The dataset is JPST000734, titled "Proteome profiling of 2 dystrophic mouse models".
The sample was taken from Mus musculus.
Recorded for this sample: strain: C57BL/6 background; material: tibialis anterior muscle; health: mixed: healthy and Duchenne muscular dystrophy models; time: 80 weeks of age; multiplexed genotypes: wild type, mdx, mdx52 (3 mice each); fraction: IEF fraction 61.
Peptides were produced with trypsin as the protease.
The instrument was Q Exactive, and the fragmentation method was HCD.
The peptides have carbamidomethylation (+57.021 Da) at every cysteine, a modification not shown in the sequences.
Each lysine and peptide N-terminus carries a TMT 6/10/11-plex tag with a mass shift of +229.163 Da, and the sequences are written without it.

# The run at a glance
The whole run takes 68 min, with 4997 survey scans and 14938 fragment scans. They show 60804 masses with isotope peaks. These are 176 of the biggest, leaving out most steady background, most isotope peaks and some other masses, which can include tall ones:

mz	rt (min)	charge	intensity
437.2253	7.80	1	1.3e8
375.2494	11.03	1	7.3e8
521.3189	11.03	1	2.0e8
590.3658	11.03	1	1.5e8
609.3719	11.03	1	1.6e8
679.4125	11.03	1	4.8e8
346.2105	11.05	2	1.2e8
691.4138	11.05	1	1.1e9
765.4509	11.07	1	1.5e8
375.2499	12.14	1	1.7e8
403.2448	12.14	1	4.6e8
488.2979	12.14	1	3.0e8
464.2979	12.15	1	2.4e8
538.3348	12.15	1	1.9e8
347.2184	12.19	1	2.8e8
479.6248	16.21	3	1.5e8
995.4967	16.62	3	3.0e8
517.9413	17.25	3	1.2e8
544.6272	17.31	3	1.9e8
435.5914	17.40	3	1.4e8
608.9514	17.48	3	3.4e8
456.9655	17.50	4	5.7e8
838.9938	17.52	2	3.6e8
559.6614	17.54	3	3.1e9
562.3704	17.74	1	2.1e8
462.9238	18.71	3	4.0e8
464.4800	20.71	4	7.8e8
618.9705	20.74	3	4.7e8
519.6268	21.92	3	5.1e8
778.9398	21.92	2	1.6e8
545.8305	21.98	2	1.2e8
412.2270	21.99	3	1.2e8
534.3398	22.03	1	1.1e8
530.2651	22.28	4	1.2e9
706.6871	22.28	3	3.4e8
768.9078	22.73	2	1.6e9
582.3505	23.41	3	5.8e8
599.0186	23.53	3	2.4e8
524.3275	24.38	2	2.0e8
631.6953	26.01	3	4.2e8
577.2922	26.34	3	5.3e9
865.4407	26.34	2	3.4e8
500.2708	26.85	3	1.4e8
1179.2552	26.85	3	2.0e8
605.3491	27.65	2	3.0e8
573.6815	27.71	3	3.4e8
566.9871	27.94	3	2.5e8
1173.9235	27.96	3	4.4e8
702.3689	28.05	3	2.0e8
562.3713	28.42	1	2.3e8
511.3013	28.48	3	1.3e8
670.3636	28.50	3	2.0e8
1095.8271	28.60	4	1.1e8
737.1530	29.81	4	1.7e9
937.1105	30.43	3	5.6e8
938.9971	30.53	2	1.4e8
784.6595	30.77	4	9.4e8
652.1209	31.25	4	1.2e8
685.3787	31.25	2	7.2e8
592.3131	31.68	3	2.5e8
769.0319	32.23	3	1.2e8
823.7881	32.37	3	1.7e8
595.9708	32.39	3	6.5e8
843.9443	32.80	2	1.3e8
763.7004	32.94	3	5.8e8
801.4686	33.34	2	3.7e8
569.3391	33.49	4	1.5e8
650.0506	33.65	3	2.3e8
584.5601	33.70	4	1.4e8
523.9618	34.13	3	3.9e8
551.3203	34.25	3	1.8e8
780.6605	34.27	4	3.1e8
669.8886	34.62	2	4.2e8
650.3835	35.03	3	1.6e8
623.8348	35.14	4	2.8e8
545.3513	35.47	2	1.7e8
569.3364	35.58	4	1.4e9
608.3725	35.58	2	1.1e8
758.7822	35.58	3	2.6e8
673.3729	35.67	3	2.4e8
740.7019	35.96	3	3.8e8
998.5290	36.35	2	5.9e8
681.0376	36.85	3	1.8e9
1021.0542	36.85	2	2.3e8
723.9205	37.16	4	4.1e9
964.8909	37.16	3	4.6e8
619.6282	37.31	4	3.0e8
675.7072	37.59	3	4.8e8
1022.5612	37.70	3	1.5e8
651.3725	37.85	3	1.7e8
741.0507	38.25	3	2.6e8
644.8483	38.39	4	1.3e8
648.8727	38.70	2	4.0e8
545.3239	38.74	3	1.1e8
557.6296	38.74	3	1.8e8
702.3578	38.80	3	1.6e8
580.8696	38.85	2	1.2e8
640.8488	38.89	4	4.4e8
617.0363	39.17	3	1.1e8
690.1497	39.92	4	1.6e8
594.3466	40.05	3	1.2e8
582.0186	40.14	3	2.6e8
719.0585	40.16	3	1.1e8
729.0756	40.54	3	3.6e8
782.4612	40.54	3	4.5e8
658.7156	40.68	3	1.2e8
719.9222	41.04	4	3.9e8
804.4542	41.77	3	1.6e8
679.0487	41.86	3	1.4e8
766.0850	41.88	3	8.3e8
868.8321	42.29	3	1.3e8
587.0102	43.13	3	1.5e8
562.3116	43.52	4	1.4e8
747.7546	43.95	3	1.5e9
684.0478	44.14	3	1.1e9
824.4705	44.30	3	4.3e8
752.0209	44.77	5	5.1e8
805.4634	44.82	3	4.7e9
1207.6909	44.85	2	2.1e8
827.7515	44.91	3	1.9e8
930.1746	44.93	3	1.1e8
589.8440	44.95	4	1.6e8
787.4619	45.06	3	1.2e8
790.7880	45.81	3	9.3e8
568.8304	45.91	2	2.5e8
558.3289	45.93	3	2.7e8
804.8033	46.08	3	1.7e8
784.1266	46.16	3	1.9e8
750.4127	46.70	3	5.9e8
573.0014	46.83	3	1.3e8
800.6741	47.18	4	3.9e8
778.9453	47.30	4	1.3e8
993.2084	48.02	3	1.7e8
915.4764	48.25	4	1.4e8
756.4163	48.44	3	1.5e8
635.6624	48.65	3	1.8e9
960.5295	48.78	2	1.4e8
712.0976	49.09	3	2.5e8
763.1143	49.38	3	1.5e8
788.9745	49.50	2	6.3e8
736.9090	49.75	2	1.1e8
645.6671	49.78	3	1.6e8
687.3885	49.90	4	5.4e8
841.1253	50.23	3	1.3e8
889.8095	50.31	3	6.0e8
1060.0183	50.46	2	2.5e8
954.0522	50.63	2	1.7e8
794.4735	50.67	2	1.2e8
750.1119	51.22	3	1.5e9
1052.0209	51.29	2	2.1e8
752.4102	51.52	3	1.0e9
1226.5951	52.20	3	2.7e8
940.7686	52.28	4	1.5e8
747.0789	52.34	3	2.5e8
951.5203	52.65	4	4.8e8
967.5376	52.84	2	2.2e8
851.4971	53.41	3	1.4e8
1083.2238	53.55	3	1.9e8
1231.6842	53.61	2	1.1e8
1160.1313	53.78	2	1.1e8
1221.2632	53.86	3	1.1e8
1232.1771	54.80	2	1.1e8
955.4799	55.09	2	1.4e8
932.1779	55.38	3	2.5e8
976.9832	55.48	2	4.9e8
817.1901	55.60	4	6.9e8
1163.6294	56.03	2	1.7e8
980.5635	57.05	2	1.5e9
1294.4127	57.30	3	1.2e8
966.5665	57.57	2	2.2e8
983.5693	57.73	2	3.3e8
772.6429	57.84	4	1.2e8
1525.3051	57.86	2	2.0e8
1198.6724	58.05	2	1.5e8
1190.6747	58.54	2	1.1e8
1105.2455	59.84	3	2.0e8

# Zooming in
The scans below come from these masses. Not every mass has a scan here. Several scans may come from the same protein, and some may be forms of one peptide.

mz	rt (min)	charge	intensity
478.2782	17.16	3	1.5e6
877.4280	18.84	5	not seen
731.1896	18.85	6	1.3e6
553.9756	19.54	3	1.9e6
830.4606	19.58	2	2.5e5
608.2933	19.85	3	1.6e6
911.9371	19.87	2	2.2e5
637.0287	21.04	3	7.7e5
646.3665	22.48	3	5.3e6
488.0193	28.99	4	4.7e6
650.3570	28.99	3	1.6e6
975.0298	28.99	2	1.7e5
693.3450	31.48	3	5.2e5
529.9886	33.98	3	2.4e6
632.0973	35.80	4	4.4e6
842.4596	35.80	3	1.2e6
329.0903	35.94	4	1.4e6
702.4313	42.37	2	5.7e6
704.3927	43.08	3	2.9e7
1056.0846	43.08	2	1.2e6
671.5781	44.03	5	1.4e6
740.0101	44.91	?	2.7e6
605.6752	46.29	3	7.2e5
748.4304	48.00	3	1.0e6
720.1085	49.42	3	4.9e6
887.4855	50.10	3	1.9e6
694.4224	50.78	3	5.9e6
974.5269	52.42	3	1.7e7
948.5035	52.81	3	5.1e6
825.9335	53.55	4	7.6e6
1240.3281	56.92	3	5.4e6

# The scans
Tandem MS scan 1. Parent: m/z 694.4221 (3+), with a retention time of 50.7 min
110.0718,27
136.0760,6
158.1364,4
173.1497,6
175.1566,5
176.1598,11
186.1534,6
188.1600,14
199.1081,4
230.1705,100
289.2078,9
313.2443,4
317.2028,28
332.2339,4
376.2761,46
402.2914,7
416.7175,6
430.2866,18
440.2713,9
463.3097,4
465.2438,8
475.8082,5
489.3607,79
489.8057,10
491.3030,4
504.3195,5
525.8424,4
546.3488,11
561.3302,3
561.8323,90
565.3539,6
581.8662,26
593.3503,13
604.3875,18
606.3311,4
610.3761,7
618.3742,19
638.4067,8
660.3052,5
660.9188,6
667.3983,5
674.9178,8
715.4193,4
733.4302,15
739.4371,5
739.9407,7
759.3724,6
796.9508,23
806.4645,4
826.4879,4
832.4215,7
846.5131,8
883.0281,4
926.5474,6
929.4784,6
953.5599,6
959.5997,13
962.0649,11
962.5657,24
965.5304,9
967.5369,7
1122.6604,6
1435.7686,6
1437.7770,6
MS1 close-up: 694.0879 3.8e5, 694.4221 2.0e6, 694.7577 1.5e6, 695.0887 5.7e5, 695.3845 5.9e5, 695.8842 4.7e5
What it could be:
  SLYGKDLIEDLK (99%)
From: Annexin A6 (Anxa6, P14824)
What each peak is: 136.0760 -> immonium Y, 230.1705 -> tag ion, 289.2078 -> a1, 317.2028 -> b1, 376.2761 -> y1, 402.2914 -> a2, 430.2866 -> b2, 489.3607 -> y2, 504.3195 -> b5++, 561.8323 -> b6++, 565.3539 -> a3, 593.3503 -> b3, 604.3875 -> y3, 618.3742 -> b7++, 674.9178 -> b8++, 715.4193 -> y4-H2O, 733.4302 -> y4, 739.4371 -> b9++, 739.9407 -> b9++ M+1, 796.9508 -> b10++, 826.4879 -> y10++, 846.5131 -> y5, 883.0281 -> y11++, 959.5997 -> y6, 1122.6604 -> b6

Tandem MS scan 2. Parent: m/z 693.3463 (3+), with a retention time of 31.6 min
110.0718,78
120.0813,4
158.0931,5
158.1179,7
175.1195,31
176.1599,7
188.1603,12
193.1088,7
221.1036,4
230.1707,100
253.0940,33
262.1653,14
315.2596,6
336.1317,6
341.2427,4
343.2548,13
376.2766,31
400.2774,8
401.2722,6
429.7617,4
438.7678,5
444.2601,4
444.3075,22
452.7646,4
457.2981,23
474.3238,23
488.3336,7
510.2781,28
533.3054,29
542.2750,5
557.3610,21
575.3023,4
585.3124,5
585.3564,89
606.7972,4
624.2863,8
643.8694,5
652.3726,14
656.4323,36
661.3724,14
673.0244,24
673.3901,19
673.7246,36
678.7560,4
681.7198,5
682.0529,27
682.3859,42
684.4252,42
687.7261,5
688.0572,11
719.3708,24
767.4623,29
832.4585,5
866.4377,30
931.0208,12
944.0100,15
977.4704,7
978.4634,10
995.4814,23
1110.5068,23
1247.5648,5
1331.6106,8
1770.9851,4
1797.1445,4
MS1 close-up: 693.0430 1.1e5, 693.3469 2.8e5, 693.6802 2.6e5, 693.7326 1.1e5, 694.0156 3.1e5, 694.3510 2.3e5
What it could be:
  LGGQVM[Oxidation]HDEFGEGTVTR (99%)
From: E3 ubiquitin-protein ligase HERC2 (Herc2, Q4U2R1)
What each peak is: 110.0718 -> immonium H, 120.0813 -> immonium F, 158.0931 -> y1-NH3, 175.1195 -> y1, 230.1707 -> tag ion, 253.0940 -> int. HD, 315.2596 -> a1, 343.2548 -> b1, 400.2774 -> b2, 457.2981 -> b3, 533.3054 -> y5, 542.2750 -> b8++, 557.3610 -> a4, 585.3564 -> b4, 606.7972 -> b9++, 624.2863 -> y11++, 656.4323 -> a5, 684.4252 -> b5, 719.3708 -> y7, 767.4623 -> b6-CH4SO, 866.4377 -> y8, 977.4704 -> y9-H2O, 978.4634 -> y9-NH3, 995.4814 -> y9, 1110.5068 -> y10, 1247.5648 -> y11

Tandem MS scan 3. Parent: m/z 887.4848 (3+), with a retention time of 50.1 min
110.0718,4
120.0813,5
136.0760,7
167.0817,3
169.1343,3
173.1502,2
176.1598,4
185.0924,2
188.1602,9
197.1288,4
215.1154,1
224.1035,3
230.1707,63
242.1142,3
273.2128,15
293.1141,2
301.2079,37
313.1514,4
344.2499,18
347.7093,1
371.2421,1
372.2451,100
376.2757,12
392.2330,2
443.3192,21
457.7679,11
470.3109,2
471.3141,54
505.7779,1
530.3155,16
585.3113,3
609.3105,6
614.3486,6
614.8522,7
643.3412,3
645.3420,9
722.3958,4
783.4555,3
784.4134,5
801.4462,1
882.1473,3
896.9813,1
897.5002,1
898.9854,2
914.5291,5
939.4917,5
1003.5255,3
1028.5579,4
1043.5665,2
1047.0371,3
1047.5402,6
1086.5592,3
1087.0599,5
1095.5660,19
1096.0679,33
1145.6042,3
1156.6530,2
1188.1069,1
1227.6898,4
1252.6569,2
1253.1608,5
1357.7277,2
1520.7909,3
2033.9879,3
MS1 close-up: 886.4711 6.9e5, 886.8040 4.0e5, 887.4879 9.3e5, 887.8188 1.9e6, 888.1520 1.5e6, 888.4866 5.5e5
What it could be:
  AAVPSGASTGIYEALELRDGD[Dehydrated]K (85%)
From: Beta-enolase (Eno3, P21550) (or a close relative)
What each peak is: 136.0760 -> immonium Y, 167.0817 -> int. PS-H2O, 169.1343 -> int. VP-CO, 185.0924 -> int. PS, 197.1288 -> int. VP, 224.1035 -> int. PSG-H2O, 230.1707 -> tag ion, 242.1142 -> int. PSG, 273.2128 -> a1, 293.1141 -> int. YE, 301.2079 -> b1, 313.1514 -> int. PSGA, 344.2499 -> a2, 372.2451 -> b2, 376.2757 -> y1, 443.3192 -> a3, 457.7679 -> y6++, 471.3141 -> b3, 530.3155 -> y3, 614.3486 -> y9++, 614.8522 -> y9++ M+1, 645.3420 -> y4, 783.4555 -> b7, 784.4134 -> y5-NH3, 801.4462 -> y5, 897.5002 -> y6-NH3, 914.5291 -> y6, 939.4917 -> y15++, 1003.5255 -> y17++, 1028.5579 -> b10, 1043.5665 -> y7, 1047.0371 -> y18++, 1047.5402 -> y18++ M+1, 1086.5592 -> y19-H2O++, 1087.0599 -> y19-NH3++, 1095.5660 -> y19++, 1096.0679 -> y19++ M+1, 1156.6530 -> y8, 1227.6898 -> y9

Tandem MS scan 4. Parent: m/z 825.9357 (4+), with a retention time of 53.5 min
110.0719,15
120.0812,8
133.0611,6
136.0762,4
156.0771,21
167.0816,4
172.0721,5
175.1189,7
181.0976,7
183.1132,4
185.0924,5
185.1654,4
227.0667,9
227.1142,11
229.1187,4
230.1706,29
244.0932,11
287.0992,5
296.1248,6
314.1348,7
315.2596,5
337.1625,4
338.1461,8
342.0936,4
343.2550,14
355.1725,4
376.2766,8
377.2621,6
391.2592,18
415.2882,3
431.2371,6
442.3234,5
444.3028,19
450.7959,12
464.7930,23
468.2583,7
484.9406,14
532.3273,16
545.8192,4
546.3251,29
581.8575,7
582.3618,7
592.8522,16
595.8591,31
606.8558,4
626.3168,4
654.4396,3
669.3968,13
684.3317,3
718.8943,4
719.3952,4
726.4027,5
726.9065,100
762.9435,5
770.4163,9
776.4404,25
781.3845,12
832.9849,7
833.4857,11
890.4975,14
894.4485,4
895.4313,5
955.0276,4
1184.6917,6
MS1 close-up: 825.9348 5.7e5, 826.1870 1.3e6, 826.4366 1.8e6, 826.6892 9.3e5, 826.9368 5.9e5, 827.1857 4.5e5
What it could be:
  KGHFYVFDVLDQDGNIVNPSEIQAH (99%)
From: Carnitine O-palmitoyltransferase 2, mitochondrial (Cpt2, P52825)
What each peak is: 110.0719 -> immonium H, 120.0812 -> immonium F, 136.0762 -> immonium Y, 156.0771 -> y1, 167.0816 -> int. PS-H2O, 172.0721 -> int. GN, 185.0924 -> int. PS, 227.1142 -> y2, 229.1187 -> int. LD, 230.1706 -> tag ion, 244.0932 -> int. DQ, 287.0992 -> int. DGN, 296.1248 -> int. PSE-H2O, 314.1348 -> int. PSE, 337.1625 -> y3-H2O, 338.1461 -> y3-NH3, 355.1725 -> y3, 391.2592 -> b3++, 464.7930 -> b4++, 468.2583 -> y4, 484.9406 -> b8+++, 546.3251 -> b5++, 595.8591 -> b6++, 626.3168 -> int. PSEIQA, 669.3968 -> b7++, 684.3317 -> y6, 726.9065 -> b8++, 776.4404 -> b9++, 781.3845 -> y7, 832.9849 -> b10++, 833.4857 -> b10++ M+1, 890.4975 -> b11++, 895.4313 -> y8

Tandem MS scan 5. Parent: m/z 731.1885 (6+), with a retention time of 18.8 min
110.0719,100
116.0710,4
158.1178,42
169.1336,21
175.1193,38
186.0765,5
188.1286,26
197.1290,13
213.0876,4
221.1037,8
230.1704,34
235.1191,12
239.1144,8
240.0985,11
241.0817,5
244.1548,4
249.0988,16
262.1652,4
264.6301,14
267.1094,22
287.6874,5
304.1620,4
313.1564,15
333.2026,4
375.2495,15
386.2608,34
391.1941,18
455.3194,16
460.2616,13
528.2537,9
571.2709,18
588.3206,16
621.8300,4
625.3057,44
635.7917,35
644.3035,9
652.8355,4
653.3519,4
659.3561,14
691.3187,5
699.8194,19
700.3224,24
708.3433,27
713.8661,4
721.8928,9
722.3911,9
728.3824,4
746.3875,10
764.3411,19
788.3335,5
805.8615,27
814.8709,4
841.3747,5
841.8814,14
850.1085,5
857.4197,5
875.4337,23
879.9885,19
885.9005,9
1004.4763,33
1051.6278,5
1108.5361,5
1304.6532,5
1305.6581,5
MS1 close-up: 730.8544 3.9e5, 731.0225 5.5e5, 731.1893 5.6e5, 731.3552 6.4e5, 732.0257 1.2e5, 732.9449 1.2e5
What it could be:
  TEQASEEHEQETAAPEHEGTHPKPVLTADM[Oxidation]PHSER picked at isotope +2 (55%)
  TEQASEEHEQETAAPEHEGTHP[Oxidation]KPVLTADMPHSER picked at isotope +2 (10%)
  TEQASEEHEQETAAPEHEGTHPKP[Oxidation]VLTADMPHSER picked at isotope +2 (10%)
  TEQASEEHEQETAAP[Oxidation]EHEGTHPKPVLTADMPHSER picked at isotope +2 (10%)
Positional isomers that this scan does not fully resolve.
From: A-kinase anchor protein 12 (Akap12, Q9WTQ5)
What each peak is under the best match: 110.0719 -> immonium H, 169.1336 -> int. PV-CO, 175.1193 -> y1, 197.1290 -> int. PV, 221.1037 -> int. TH-H2O, 230.1704 -> tag ion, 235.1191 -> int. HP, 239.1144 -> int. TH, 249.0988 -> int. EH-H2O, 264.6301 -> y4++, 267.1094 -> int. EH, 304.1620 -> y2, 313.1564 -> y5++, 391.1941 -> y3, 455.3194 -> int. PK, 460.2616 -> b2, 528.2537 -> y4, 571.2709 -> b8++, 588.3206 -> b3, 625.3057 -> y5, 635.7917 -> b9++, 659.3561 -> b4, 699.8194 -> b10++, 700.3224 -> b10++ M+1, 708.3433 -> y6-CH4SO, 728.3824 -> b5-H2O, 746.3875 -> b5, 764.3411 -> b11++, 805.8615 -> b12-H2O++, 814.8709 -> b12++, 841.3747 -> b13-H2O++, 841.8814 -> b13-H2O++ M+1, 857.4197 -> b6-H2O, 875.4337 -> b6, 885.9005 -> b14++, 1004.4763 -> b7, 1108.5361 -> y10-CH4SO, 1304.6532 -> y12-CH4SO, 1305.6581 -> y21++

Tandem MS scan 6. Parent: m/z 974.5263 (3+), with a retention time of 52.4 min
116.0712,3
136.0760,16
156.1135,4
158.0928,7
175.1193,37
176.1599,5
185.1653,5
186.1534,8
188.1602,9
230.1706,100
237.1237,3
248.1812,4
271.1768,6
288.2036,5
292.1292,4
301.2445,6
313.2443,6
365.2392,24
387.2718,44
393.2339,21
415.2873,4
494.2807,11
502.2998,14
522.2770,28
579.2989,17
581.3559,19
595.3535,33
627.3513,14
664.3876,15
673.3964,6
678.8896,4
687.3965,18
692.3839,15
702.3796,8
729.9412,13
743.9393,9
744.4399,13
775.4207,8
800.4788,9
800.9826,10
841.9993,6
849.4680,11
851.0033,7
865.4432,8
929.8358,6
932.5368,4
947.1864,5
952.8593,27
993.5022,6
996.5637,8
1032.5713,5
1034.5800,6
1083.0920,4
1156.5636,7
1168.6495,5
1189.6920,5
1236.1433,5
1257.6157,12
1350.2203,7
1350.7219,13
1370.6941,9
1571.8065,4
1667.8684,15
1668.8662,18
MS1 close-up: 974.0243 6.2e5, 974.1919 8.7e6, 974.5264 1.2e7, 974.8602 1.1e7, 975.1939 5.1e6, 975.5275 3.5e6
What it could be:
  YEGLM[Oxidation]GKPSILTYQYAEDVIR picked at isotope +1 (99%)
From: Haloacid dehalogenase-like hydrolase domain-containing 5 (Hdhd5, Q91WM2)
What each peak is: 136.0760 -> immonium Y, 158.0928 -> y1-NH3, 175.1193 -> y1, 230.1706 -> tag ion, 271.1768 -> y2-NH3, 288.2036 -> y2, 292.1292 -> int. YQ, 365.2392 -> a1, 387.2718 -> y3, 393.2339 -> b1, 415.2873 -> int. GK, 494.2807 -> a2, 502.2998 -> y4, 522.2770 -> b2, 579.2989 -> b3, 627.3513 -> b7++, 664.3876 -> a4, 692.3839 -> b4, 702.3796 -> y6, 775.4207 -> b5-CH4SO, 865.4432 -> y7, 952.8593 -> precursor-CH4SO+++, 993.5022 -> y8, 1032.5713 -> y16-H2O++, 1156.5636 -> y9, 1257.6157 -> y10, 1370.6941 -> y11, 1667.8684 -> y14, 1668.8662 -> y14 M+1

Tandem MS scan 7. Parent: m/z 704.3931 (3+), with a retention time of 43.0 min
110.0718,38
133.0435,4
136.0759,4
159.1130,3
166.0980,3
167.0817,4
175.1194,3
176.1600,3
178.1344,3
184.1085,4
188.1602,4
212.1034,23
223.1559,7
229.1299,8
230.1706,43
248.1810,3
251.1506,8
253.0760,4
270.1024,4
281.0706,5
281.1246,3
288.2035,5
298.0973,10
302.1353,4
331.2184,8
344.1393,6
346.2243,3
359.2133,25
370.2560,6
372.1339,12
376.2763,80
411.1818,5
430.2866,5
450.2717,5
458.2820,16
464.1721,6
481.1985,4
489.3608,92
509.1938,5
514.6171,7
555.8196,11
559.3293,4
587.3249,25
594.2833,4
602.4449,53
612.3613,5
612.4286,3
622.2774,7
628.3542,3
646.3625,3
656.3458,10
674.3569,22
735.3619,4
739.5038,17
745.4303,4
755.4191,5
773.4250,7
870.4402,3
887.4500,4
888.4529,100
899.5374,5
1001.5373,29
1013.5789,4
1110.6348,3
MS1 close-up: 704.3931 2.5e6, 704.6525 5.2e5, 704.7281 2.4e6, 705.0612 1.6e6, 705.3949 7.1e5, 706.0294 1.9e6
What it could be:
  EVESVDLPNCHLIK (99%)
From: Serum paraoxonase/arylesterase 2 (Pon2, Q62086)
What each peak is: 110.0718 -> immonium H, 133.0435 -> immonium C(cam), 184.1085 -> int. PN-CO, 212.1034 -> int. PN, 223.1559 -> int. HL-CO, 230.1706 -> tag ion, 251.1506 -> int. HL, 270.1024 -> int. CH-CO, 298.0973 -> int. CH, 302.1353 -> int. SVD, 331.2184 -> a1, 359.2133 -> b1, 370.2560 -> y4++, 372.1339 -> int. PNC, 376.2763 -> y1, 411.1818 -> int. CHL, 430.2866 -> a2, 450.2717 -> y5++, 458.2820 -> b2, 489.3608 -> y2, 509.1938 -> int. PNCH, 555.8196 -> y7++, 559.3293 -> a3, 587.3249 -> b3, 602.4449 -> y3, 612.3613 -> y8++, 622.2774 -> int. PNCHL, 646.3625 -> a4, 656.3458 -> b4-H2O, 674.3569 -> b4, 735.3619 -> int. PNCHLI, 739.5038 -> y4, 745.4303 -> a5, 755.4191 -> b5-H2O, 773.4250 -> b5, 870.4402 -> b6-H2O, 888.4529 -> b6, 899.5374 -> y5, 1001.5373 -> b7, 1013.5789 -> y6, 1110.6348 -> y7

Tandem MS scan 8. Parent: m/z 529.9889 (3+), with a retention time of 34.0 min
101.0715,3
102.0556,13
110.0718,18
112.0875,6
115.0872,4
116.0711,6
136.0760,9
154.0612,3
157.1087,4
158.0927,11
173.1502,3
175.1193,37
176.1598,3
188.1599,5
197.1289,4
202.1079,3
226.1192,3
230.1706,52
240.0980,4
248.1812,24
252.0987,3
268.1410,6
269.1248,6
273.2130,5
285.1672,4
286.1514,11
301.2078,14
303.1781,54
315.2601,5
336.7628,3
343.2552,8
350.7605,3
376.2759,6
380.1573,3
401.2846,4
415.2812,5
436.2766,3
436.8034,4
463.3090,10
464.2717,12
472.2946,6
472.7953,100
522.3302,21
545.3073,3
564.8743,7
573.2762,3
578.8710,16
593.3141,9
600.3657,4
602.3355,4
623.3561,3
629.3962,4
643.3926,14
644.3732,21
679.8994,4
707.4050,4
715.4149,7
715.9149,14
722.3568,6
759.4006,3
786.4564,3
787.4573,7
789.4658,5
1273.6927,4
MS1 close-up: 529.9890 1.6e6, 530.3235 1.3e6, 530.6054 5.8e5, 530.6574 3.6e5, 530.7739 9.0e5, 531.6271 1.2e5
What it could be:
  LKEDVLEQR (99%)
From: U3 small nucleolar RNA-interacting protein 2 (Rrp9, Q91WM3)
What each peak is: 101.0715 -> immonium Q, 102.0556 -> immonium E, 112.0875 -> immonium R-NH3, 157.1087 -> y1-H2O, 158.0927 -> y1-NH3, 175.1193 -> y1, 230.1706 -> tag ion, 285.1672 -> y2-H2O, 286.1514 -> y2-NH3, 303.1781 -> y2, 315.2601 -> a1, 343.2552 -> b1, 350.7605 -> b2++, 415.2812 -> b3++, 472.7953 -> b4++, 522.3302 -> b5++, 545.3073 -> y4, 578.8710 -> b6++, 602.3355 -> int. KED, 623.3561 -> y8++, 643.3926 -> b7++, 644.3732 -> y5, 759.4006 -> y6

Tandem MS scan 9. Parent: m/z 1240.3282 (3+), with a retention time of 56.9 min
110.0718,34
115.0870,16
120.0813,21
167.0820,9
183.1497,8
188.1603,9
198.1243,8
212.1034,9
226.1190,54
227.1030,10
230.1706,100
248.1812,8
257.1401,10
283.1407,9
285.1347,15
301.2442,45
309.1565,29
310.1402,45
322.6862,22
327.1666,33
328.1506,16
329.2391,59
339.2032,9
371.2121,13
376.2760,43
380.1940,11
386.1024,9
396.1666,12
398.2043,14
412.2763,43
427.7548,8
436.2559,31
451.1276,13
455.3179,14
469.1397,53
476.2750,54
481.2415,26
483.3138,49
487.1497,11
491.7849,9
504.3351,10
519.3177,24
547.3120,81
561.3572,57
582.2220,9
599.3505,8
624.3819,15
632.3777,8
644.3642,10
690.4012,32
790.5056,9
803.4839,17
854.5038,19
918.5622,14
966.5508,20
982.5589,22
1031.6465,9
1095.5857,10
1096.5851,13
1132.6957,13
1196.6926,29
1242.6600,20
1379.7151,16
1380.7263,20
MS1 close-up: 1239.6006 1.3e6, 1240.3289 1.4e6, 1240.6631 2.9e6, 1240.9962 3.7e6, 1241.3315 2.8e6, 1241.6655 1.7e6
What it could be:
  VM[Oxidation]APPLQITPQTATVAFDNVHFEYIEGQK (99%)
From: Iron-sulfur clusters transporter ABCB7, mitochondrial (Abcb7, Q61102)
What each peak is: 110.0718 -> immonium H, 120.0813 -> immonium F, 198.1243 -> int. PQ-CO, 226.1190 -> int. PQ, 230.1706 -> tag ion, 257.1401 -> int. HF-CO, 285.1347 -> int. HF, 301.2442 -> a1, 309.1565 -> int. TPQ-H2O, 327.1666 -> int. TPQ, 329.2391 -> b1, 339.2032 -> int. PLQ, 376.2760 -> y1, 398.2043 -> int. PQTA, 412.2763 -> b2-CH4SO, 436.2559 -> int. PPLQ, 476.2750 -> b2, 483.3138 -> b3-CH4SO, 504.3351 -> y2, 519.3177 -> a3, 547.3120 -> b3, 561.3572 -> y3, 644.3642 -> b4, 690.4012 -> y4, 790.5056 -> b6-CH4SO, 803.4839 -> y5, 854.5038 -> b6, 918.5622 -> b7-CH4SO, 966.5508 -> y6, 982.5589 -> b7, 1031.6465 -> b8-CH4SO, 1095.5857 -> y7, 1096.5851 -> y7 M+1, 1132.6957 -> b9-CH4SO, 1196.6926 -> b9, 1242.6600 -> y8, 1379.7151 -> y9, 1380.7263 -> y9 M+1

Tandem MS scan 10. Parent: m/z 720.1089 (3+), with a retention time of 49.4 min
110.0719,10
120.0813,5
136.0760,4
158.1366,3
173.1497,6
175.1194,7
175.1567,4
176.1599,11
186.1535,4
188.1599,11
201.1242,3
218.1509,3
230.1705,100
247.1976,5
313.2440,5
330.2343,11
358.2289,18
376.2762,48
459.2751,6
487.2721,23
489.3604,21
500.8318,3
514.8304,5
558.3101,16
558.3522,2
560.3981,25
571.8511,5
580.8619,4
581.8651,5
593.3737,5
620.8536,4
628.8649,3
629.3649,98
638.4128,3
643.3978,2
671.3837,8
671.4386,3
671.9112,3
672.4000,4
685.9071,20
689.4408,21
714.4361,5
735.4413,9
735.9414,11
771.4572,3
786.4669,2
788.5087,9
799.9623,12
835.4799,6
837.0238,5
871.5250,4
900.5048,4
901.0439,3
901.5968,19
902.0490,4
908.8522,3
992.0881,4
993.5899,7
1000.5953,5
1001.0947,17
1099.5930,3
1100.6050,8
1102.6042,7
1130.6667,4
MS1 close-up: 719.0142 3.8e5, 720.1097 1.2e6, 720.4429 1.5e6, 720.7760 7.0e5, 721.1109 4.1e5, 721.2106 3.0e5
What it could be:
  QEALKNDLVEALK (99%)
From: Isoform 2 of F-actin-capping protein subunit beta (Capzb, P47757-2) (or a close relative)
What each peak is: 230.1705 -> tag ion, 330.2343 -> a1, 358.2289 -> b1, 376.2762 -> y1, 459.2751 -> a2, 487.2721 -> b2, 489.3604 -> y2, 514.8304 -> b5++, 558.3101 -> b3, 560.3981 -> y3, 571.8511 -> b6++, 620.8536 -> b7-NH3++, 629.3649 -> b7++, 685.9071 -> b8++, 689.4408 -> y4, 714.4361 -> precursor-NH3+++, 735.4413 -> b9++, 735.9414 -> b9++ M+1, 788.5087 -> y5, 799.9623 -> b10++, 835.4799 -> b11++, 901.0439 -> y12++, 901.5968 -> y6, 1130.6667 -> y8

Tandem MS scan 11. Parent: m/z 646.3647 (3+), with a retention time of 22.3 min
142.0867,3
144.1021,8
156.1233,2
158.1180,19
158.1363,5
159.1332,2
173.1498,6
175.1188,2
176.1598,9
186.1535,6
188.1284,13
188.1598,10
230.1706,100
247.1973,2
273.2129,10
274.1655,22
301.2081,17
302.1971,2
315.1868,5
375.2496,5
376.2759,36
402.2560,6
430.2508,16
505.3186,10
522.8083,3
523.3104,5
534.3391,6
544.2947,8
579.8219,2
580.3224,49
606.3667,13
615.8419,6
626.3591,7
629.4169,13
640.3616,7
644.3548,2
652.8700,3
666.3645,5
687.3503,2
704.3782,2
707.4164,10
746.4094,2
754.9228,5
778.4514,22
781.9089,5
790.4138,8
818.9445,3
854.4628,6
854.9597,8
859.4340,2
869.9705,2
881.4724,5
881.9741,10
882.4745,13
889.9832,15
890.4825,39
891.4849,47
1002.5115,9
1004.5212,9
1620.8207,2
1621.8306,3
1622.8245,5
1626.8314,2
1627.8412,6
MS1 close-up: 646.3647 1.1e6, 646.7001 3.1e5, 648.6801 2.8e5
What it could be:
  AENE[Methyl]KDATTEK (90%)
From: Ryanodine receptor 1 (Ryr1, E9PZQ0)
What each peak is: 230.1706 -> tag ion, 273.2129 -> a1, 301.2081 -> b1, 376.2759 -> y1, 402.2560 -> a2, 430.2508 -> b2, 505.3186 -> y2, 522.8083 -> b5++, 544.2947 -> b3, 580.3224 -> b6++, 606.3667 -> y3, 615.8419 -> b7++, 640.3616 -> precursor-H2O+++, 666.3645 -> b8++, 687.3503 -> b4, 707.4164 -> y4, 778.4514 -> y5, 818.9445 -> y10++

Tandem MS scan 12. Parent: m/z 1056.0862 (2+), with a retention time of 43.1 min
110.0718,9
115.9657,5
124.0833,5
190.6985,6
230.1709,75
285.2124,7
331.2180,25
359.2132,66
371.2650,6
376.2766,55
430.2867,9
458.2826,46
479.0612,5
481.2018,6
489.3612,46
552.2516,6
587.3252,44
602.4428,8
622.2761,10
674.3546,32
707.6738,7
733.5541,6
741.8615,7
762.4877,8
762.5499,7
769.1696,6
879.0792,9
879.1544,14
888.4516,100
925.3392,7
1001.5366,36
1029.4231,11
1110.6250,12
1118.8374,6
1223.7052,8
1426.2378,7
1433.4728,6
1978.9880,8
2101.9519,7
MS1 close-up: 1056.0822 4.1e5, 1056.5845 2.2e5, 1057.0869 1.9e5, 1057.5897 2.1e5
Same neutral mass as scan 7, in a different charge state and at about the same time. Shared peaks include scan 7's b3, b4, b6, b7, y1, y2, y3 and y7.
What it could be:
  EVESVDLPNCHLIK (99%)
From: Serum paraoxonase/arylesterase 2 (Pon2, Q62086)
What each peak is: 110.0718 -> immonium H, 230.1709 -> tag ion, 331.2180 -> a1, 359.2132 -> b1, 376.2766 -> y1, 430.2867 -> a2, 458.2826 -> b2, 489.3612 -> y2, 587.3252 -> b3, 602.4428 -> y3, 622.2761 -> int. PNCHL, 674.3546 -> b4, 888.4516 -> b6, 1001.5366 -> b7, 1110.6250 -> y7, 1223.7052 -> y8

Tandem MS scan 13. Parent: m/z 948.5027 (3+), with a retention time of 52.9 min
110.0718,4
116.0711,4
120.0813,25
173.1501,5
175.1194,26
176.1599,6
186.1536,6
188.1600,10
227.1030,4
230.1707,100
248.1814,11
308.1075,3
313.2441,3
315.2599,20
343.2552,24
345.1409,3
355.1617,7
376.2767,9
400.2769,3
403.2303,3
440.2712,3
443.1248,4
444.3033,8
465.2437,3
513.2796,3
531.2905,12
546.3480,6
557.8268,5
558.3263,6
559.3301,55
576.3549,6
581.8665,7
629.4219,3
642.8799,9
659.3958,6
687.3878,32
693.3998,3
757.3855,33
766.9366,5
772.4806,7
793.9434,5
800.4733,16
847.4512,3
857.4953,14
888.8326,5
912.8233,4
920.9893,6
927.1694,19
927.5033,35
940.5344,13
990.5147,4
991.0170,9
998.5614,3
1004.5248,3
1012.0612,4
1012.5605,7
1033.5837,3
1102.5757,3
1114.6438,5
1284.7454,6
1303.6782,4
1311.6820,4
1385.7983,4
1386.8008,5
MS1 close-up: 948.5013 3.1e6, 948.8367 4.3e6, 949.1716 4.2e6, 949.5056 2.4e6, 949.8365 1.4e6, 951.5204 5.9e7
What it could be:
  ITDQIGM[Oxidation]FCFTGLKPEQVER (99%)
From: Aspartate aminotransferase, mitochondrial (Got2, P05202)
What each peak is: 120.0813 -> immonium F, 175.1194 -> y1, 227.1030 -> int. PE, 230.1707 -> tag ion, 308.1075 -> int. FC, 315.2599 -> a1, 343.2552 -> b1, 345.1409 -> int. TDQ, 355.1617 -> int. PEQ, 403.2303 -> y3, 444.3033 -> b2, 513.2796 -> y4-H2O, 531.2905 -> y4, 557.8268 -> y7++, 558.3263 -> y7++ M+1, 559.3301 -> b3, 629.4219 -> int. TGLK, 642.8799 -> y9++, 659.3958 -> a4, 687.3878 -> b4, 693.3998 -> y10++, 757.3855 -> y6, 766.9366 -> y11++, 772.4806 -> a5, 800.4733 -> b5, 857.4953 -> b6, 927.1694 -> precursor-CH4SO+++, 927.5033 -> precursor-CH4SO+++ M+1, 940.5344 -> b7-CH4SO, 1004.5248 -> b7, 1114.6438 -> y7, 1284.7454 -> y9, 1385.7983 -> y10, 1386.8008 -> y10 M+1

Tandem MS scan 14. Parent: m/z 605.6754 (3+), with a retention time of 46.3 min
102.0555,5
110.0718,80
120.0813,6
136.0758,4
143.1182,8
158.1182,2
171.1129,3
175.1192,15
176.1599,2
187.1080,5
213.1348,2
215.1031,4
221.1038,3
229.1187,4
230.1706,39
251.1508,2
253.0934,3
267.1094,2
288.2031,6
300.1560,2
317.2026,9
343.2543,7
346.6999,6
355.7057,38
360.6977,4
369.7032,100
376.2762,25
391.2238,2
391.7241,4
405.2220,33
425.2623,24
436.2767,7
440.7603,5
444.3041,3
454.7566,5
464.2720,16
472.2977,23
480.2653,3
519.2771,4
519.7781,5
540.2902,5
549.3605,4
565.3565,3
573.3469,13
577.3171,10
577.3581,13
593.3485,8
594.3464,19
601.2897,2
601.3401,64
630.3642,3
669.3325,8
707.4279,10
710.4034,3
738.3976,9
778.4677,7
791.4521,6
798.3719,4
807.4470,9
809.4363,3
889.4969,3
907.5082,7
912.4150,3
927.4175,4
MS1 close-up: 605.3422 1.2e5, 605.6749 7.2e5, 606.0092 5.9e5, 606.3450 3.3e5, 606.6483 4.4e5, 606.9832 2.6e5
What it could be:
  LEEHAVEALW[Dioxidation]K (90%)
From: Tuberin (Tsc2, Q61037)
What each peak is: 102.0555 -> immonium E, 110.0718 -> immonium H, 143.1182 -> int. AV-CO, 171.1129 -> int. AV, 229.1187 -> int. VE, 230.1706 -> tag ion, 267.1094 -> int. EH, 300.1560 -> int. AVE, 343.2543 -> b1, 360.6977 -> b4-H2O++, 369.7032 -> b4++, 376.2762 -> y1, 405.2220 -> b5++, 444.3041 -> a2, 454.7566 -> b6++, 472.2977 -> b2, 519.2771 -> b7++, 519.7781 -> b7++ M+1, 573.3469 -> a3, 577.3171 -> y2-NH3, 594.3464 -> y2, 601.3401 -> b3, 707.4279 -> y3, 710.4034 -> a4, 738.3976 -> b4, 778.4677 -> y4, 809.4363 -> b5, 889.4969 -> y5-H2O, 907.5082 -> y5

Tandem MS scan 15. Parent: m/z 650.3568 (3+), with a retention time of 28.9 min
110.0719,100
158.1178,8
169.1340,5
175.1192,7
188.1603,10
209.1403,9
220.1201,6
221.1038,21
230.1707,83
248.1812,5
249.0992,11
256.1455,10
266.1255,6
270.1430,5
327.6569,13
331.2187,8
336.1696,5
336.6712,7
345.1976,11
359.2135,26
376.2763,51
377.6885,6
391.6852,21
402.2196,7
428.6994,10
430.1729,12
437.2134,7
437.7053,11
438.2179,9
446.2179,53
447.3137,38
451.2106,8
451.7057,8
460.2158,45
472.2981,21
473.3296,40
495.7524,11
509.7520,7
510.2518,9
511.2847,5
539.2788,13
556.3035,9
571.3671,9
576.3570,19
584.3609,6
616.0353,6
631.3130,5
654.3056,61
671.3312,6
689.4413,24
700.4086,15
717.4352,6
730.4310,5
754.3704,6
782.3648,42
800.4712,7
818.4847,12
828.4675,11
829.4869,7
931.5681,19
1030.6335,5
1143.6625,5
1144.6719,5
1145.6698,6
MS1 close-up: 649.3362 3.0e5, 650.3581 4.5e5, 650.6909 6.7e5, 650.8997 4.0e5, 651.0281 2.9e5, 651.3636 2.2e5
What it could be:
  DGHDQHVLELEAK (99%)
From: CAP-Gly domain-containing linker protein 1 (Clip1, Q922J3)
What each peak is: 110.0719 -> immonium H, 230.1707 -> tag ion, 266.1255 -> int. QH, 270.1430 -> b3++, 327.6569 -> b4++, 345.1976 -> b1, 376.2763 -> y1, 391.6852 -> b5++, 402.2196 -> b2, 447.3137 -> y2, 451.2106 -> b6-H2O++, 451.7057 -> b6-NH3++, 460.2158 -> b6++, 509.7520 -> b7++, 510.2518 -> b7++ M+1, 511.2847 -> a3, 539.2788 -> b3, 576.3570 -> y3, 654.3056 -> b4, 689.4413 -> y4, 754.3704 -> a5, 782.3648 -> b5, 800.4712 -> y5-H2O, 818.4847 -> y5, 931.5681 -> y6, 1030.6335 -> y7
Apparently also in the isolation window: EIVEQPK [z=2] - 472.2981 -> b2, 473.3296 -> y2, 571.3671 -> b3, 700.4086 -> b4, 730.4310 -> y4, 828.4675 -> b5

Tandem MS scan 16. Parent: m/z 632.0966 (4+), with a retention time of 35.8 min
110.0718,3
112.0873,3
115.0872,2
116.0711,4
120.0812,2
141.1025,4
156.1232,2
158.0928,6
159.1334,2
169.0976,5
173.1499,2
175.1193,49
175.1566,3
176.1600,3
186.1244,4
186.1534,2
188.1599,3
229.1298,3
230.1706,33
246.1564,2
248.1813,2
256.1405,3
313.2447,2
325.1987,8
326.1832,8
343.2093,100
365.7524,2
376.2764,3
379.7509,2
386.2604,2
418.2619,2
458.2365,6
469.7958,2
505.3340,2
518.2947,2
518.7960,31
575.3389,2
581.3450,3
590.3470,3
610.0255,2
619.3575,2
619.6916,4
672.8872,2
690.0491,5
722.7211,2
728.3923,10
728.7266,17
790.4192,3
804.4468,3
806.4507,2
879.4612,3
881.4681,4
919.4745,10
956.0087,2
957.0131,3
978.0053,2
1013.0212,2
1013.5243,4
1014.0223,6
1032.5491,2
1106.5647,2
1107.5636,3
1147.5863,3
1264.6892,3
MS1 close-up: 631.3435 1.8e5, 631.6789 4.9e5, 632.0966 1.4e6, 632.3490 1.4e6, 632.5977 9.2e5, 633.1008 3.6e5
What it could be:
  NGKYDLDFKSPDDPAR (99%)
From: Beta-enolase (Eno3, P21550)
What each peak is: 112.0873 -> immonium R-NH3, 120.0812 -> immonium F, 141.1025 -> int. PA-CO, 158.0928 -> y1-NH3, 169.0976 -> int. PA, 175.1193 -> y1, 229.1298 -> y2-NH3, 230.1706 -> tag ion, 246.1564 -> y2, 325.1987 -> y3-H2O, 326.1832 -> y3-NH3, 343.2093 -> y3, 379.7509 -> b3++, 458.2365 -> y4, 505.3340 -> int. FK, 518.7960 -> b5++, 575.3389 -> b6++, 590.3470 -> b9+++, 619.3575 -> b10+++, 619.6916 -> b10+++ M+1, 690.0491 -> b12+++, 728.3923 -> b13+++, 728.7266 -> b13+++ M+1, 1264.6892 -> b7

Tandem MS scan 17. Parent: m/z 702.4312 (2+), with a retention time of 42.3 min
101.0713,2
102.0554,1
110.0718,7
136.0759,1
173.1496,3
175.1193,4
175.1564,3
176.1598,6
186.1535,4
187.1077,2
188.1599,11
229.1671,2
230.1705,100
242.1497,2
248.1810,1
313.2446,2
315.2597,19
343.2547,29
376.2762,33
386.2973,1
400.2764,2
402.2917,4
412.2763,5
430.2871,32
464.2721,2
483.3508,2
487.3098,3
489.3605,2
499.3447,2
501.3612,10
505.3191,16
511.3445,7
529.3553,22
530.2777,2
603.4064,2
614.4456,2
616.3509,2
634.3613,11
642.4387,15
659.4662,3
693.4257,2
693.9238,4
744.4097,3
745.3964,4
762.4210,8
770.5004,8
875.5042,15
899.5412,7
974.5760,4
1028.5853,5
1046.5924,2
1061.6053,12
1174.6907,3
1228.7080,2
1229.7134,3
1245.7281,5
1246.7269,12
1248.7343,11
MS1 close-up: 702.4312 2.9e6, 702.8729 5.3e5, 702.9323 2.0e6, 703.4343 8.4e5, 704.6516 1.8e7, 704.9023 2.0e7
What it could be:
  LSVLQEEK (85%)
  ISVLQEEK (15%)
I/L variants: identical fragment masses.
From: KN motif and ankyrin repeat domain-containing protein 2 (Kank2, Q8BX02) (or a close relative)
What each peak is under the best match: 101.0713 -> immonium Q, 102.0554 -> immonium E, 187.1077 -> int. SV, 230.1705 -> tag ion, 242.1497 -> int. LQ, 315.2597 -> a1, 343.2547 -> b1, 376.2762 -> y1, 402.2917 -> a2, 412.2763 -> b2-H2O, 430.2871 -> b2, 487.3098 -> y2-H2O, 501.3612 -> a3, 505.3191 -> y2, 511.3445 -> b3-H2O, 529.3553 -> b3, 614.4456 -> a4, 616.3509 -> y3-H2O, 634.3613 -> y3, 642.4387 -> b4, 693.4257 -> precursor-H2O++, 693.9238 -> precursor-NH3++, 744.4097 -> y4-H2O, 745.3964 -> y4-NH3, 762.4210 -> y4, 770.5004 -> b5, 875.5042 -> y5, 899.5412 -> b6, 974.5760 -> y6, 1028.5853 -> b7, 1061.6053 -> y7

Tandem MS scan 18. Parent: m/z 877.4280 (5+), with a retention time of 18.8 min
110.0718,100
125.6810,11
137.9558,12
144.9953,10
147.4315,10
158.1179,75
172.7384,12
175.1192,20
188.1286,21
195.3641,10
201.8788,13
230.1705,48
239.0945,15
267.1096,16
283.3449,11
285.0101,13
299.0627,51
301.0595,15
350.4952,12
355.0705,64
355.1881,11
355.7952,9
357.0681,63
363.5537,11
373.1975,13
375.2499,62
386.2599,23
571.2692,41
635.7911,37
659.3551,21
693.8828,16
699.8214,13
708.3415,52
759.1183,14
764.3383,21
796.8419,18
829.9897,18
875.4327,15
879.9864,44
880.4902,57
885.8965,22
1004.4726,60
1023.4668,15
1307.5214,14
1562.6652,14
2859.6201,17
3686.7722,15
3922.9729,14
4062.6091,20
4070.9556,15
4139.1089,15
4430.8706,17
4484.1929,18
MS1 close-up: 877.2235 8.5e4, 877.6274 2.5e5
What it could be:
  TEQASEEHEQETAAPEHEGTHPKPVLTADM[Oxidation]PHSER picked at isotope +3 (65%)
From: A-kinase anchor protein 12 (Akap12, Q9WTQ5), if the peptide is right
What each peak is: 110.0718 -> immonium H, 175.1192 -> y1, 230.1705 -> tag ion, 571.2692 -> b8++, 635.7911 -> b9++, 659.3551 -> b4, 699.8214 -> b10++, 708.3415 -> y6-CH4SO, 764.3383 -> b11++, 875.4327 -> b6, 885.8965 -> b14++, 1004.4726 -> b7

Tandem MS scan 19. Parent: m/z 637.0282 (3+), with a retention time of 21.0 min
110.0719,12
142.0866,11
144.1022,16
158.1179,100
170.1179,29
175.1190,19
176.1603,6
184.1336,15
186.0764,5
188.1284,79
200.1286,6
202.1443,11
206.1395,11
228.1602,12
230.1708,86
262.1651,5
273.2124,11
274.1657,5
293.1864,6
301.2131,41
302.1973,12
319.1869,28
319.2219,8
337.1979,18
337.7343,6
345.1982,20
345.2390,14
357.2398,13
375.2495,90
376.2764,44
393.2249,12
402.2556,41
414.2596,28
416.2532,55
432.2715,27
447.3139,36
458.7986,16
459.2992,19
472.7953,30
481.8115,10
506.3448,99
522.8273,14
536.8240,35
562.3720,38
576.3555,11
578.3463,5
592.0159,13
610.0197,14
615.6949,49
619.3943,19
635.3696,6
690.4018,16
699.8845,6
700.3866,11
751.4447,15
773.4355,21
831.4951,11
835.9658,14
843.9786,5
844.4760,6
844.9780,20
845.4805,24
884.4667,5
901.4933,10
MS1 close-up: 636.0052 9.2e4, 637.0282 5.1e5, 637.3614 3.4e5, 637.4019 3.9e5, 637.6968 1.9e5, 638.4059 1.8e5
What it could be:
  DKEIQM[Oxidation]NEAK (99%)
From: Autophagy-related protein 16-1 (Atg16l1, Q8C0J2)
What each peak is: 230.1708 -> tag ion, 345.1982 -> b1, 376.2764 -> y1, 416.2532 -> b3++, 447.3139 -> y2, 472.7953 -> b4++, 536.8240 -> b5++, 576.3555 -> y3, 615.6949 -> precursor-CH4SO+++, 690.4018 -> y4, 773.4355 -> y5-CH4SO, 831.4951 -> b3, 901.4933 -> y6-CH4SO

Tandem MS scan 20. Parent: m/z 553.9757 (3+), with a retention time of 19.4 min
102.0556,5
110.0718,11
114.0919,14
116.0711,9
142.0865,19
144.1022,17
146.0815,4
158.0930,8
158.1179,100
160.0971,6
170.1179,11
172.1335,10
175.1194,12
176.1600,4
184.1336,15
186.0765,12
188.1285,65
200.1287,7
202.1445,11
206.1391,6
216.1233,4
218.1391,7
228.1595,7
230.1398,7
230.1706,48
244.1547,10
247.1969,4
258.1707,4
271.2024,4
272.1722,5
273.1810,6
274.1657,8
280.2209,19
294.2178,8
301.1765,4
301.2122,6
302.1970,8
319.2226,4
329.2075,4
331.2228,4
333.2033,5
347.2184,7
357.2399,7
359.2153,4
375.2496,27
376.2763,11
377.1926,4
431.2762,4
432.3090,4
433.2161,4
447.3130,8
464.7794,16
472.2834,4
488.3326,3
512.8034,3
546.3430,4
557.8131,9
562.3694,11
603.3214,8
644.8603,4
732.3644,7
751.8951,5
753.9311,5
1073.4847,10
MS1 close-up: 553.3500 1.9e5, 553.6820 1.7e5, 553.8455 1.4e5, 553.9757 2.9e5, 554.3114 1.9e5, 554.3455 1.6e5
What it could be:
  KPEDEGIGSGGR (90%)
From: Leiomodin-1 (Lmod1, Q8BVA4)
What each peak is: 102.0556 -> immonium E, 158.0930 -> y1-NH3, 175.1194 -> y1, 230.1706 -> tag ion, 294.2178 -> b1++, 433.2161 -> y5, 464.7794 -> b4++, 557.8131 -> b6++, 603.3214 -> y7, 732.3644 -> y8, 1073.4847 -> y11

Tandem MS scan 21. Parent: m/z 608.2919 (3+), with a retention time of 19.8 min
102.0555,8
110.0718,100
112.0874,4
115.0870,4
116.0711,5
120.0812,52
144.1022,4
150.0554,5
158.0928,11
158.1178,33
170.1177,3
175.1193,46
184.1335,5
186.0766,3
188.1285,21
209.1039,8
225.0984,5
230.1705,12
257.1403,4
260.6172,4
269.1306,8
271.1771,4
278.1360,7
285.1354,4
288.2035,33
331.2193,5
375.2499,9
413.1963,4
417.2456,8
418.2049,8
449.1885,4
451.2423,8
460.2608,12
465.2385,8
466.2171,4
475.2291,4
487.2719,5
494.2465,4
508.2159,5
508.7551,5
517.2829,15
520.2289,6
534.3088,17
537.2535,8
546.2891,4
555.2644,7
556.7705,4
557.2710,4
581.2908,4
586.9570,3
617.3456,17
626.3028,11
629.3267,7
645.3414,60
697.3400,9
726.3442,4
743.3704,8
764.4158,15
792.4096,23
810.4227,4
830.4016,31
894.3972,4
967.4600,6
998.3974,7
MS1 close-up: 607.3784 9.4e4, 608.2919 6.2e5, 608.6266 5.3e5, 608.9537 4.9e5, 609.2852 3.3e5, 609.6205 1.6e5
What it could be:
  TEGQFHSNM[Oxidation]EELR (99%)
From: Nesprin-1 (Syne1, Q6ZWR6)
What each peak is: 102.0555 -> immonium E, 110.0718 -> immonium H, 112.0874 -> immonium R-NH3, 120.0812 -> immonium F, 158.0928 -> y1-NH3, 175.1193 -> y1, 225.0984 -> int. HS, 230.1705 -> tag ion, 257.1403 -> int. FH-CO, 271.1771 -> y2-NH3, 285.1354 -> int. FH, 288.2035 -> y2, 331.2193 -> b1, 413.1963 -> int. QFH, 417.2456 -> y3, 460.2608 -> b2, 465.2385 -> b6++, 508.7551 -> b7++, 517.2829 -> b3, 546.2891 -> y4, 556.7705 -> b8-H2O++, 557.2710 -> b8-H2O++ M+1, 586.9570 -> precursor-CH4SO+++, 617.3456 -> a4, 629.3267 -> y5-CH4SO, 645.3414 -> b4, 743.3704 -> y6-CH4SO, 764.4158 -> a5, 792.4096 -> b5, 830.4016 -> y7-CH4SO, 894.3972 -> y7, 967.4600 -> y8-CH4SO

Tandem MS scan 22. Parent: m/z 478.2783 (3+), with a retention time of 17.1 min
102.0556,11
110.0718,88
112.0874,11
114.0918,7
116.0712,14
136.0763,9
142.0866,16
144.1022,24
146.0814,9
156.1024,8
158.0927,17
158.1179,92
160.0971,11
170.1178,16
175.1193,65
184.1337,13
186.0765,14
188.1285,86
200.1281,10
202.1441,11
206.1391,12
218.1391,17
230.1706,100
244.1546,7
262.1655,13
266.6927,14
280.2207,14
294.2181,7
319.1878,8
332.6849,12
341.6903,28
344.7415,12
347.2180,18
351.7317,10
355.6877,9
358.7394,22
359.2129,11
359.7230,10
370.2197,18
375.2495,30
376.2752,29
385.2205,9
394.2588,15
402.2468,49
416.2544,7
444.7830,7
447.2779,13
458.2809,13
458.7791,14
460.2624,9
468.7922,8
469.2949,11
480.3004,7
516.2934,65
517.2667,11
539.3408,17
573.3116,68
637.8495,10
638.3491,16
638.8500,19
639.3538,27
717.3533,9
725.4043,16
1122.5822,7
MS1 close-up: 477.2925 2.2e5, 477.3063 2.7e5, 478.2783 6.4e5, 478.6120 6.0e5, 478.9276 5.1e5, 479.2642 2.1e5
What it could be:
  KEAEDNLR (65%)
  KEAEDNIR (35%)
I/L variants: identical fragment masses.
From: Asparagine--tRNA ligase, cytoplasmic (Nars1, Q8BP47) (or a close relative)
What each peak is under the best match: 102.0556 -> immonium E, 112.0874 -> immonium R-NH3, 158.0927 -> y1-NH3, 175.1193 -> y1, 230.1706 -> tag ion, 294.2181 -> b1++, 358.7394 -> b2++, 385.2205 -> y3-NH3, 394.2588 -> b3++, 402.2468 -> y3, 458.7791 -> b4++, 516.2934 -> b5++, 573.3116 -> b6++, 717.3533 -> y6

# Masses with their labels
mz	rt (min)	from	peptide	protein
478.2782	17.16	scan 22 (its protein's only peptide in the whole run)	KEAEDNLR (I or L uncertain)	Nars1 (or a close relative) (rests on one peptide)
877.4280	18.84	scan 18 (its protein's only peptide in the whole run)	TEQASEEHEQETAAPEHEGTHPKPVLTADM[Oxidation]PHSER picked at isotope +3 (uncertain)	Akap12, if the peptide is right (rests on one peptide)
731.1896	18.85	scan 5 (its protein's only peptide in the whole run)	TEQASEEHEQETAAPEHEGTHPKPVLTADM[Oxidation]PHSER picked at isotope +2 (site uncertain)	Akap12 (rests on one peptide)
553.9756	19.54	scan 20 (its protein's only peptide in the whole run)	KPEDEGIGSGGR	Lmod1 (rests on one peptide)
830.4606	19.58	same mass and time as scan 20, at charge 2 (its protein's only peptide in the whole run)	KPEDEGIGSGGR	Lmod1 (rests on one peptide)
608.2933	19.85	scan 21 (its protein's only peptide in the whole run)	TEGQFHSNM[Oxidation]EELR	Syne1 (rests on one peptide)
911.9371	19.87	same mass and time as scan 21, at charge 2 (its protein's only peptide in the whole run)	TEGQFHSNM[Oxidation]EELR	Syne1 (rests on one peptide)
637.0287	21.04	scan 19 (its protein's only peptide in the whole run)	DKEIQM[Oxidation]NEAK	Atg16l1 (rests on one peptide)
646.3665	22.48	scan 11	AENE[Methyl]KDATTEK	Ryr1
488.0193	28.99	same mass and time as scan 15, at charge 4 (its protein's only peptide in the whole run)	DGHDQHVLELEAK	Clip1 (rests on one peptide)
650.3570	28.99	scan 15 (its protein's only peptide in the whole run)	DGHDQHVLELEAK	Clip1 (rests on one peptide)
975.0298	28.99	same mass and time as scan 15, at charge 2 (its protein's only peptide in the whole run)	DGHDQHVLELEAK	Clip1 (rests on one peptide)
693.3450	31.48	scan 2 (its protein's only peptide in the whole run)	LGGQVM[Oxidation]HDEFGEGTVTR	Herc2 (rests on one peptide)
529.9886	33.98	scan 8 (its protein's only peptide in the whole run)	LKEDVLEQR	Rrp9 (rests on one peptide)
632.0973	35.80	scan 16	NGKYDLDFKSPDDPAR	Eno3
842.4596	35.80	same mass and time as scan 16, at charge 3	NGKYDLDFKSPDDPAR	Eno3
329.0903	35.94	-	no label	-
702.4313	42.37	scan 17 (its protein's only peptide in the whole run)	LSVLQEEK	Kank2 (or a close relative) (rests on one peptide)
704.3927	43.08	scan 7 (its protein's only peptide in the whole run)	EVESVDLPNCHLIK	Pon2 (rests on one peptide)
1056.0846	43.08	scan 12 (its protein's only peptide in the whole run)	EVESVDLPNCHLIK	Pon2 (rests on one peptide)
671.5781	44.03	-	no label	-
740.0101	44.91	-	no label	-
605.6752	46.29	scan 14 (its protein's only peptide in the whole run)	LEEHAVEALW[Dioxidation]K	Tsc2 (rests on one peptide)
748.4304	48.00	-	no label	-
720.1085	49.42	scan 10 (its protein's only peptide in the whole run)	QEALKNDLVEALK	Capzb (or a close relative) (rests on one peptide)
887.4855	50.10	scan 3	AAVPSGASTGIYEALELRDGD[Dehydrated]K	Eno3 (or a close relative)
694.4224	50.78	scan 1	SLYGKDLIEDLK	Anxa6
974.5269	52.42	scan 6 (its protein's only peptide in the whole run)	YEGLM[Oxidation]GKPSILTYQYAEDVIR picked at isotope +1	Hdhd5 (rests on one peptide)
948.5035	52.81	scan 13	ITDQIGM[Oxidation]FCFTGLKPEQVER	Got2
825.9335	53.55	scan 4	KGHFYVFDVLDQDGNIVNPSEIQAH	Cpt2
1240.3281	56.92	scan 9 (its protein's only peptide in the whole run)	VM[Oxidation]APPLQITPQTATVAFDNVHFEYIEGQK	Abcb7 (rests on one peptide)

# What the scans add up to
- Scans 3 and 16: 2 peptides of Beta-enolase (Eno3, P21550). These scans cover residues 33-54 and 254-269 of its 434 residues. 1 of the peptides could also come from a close relative.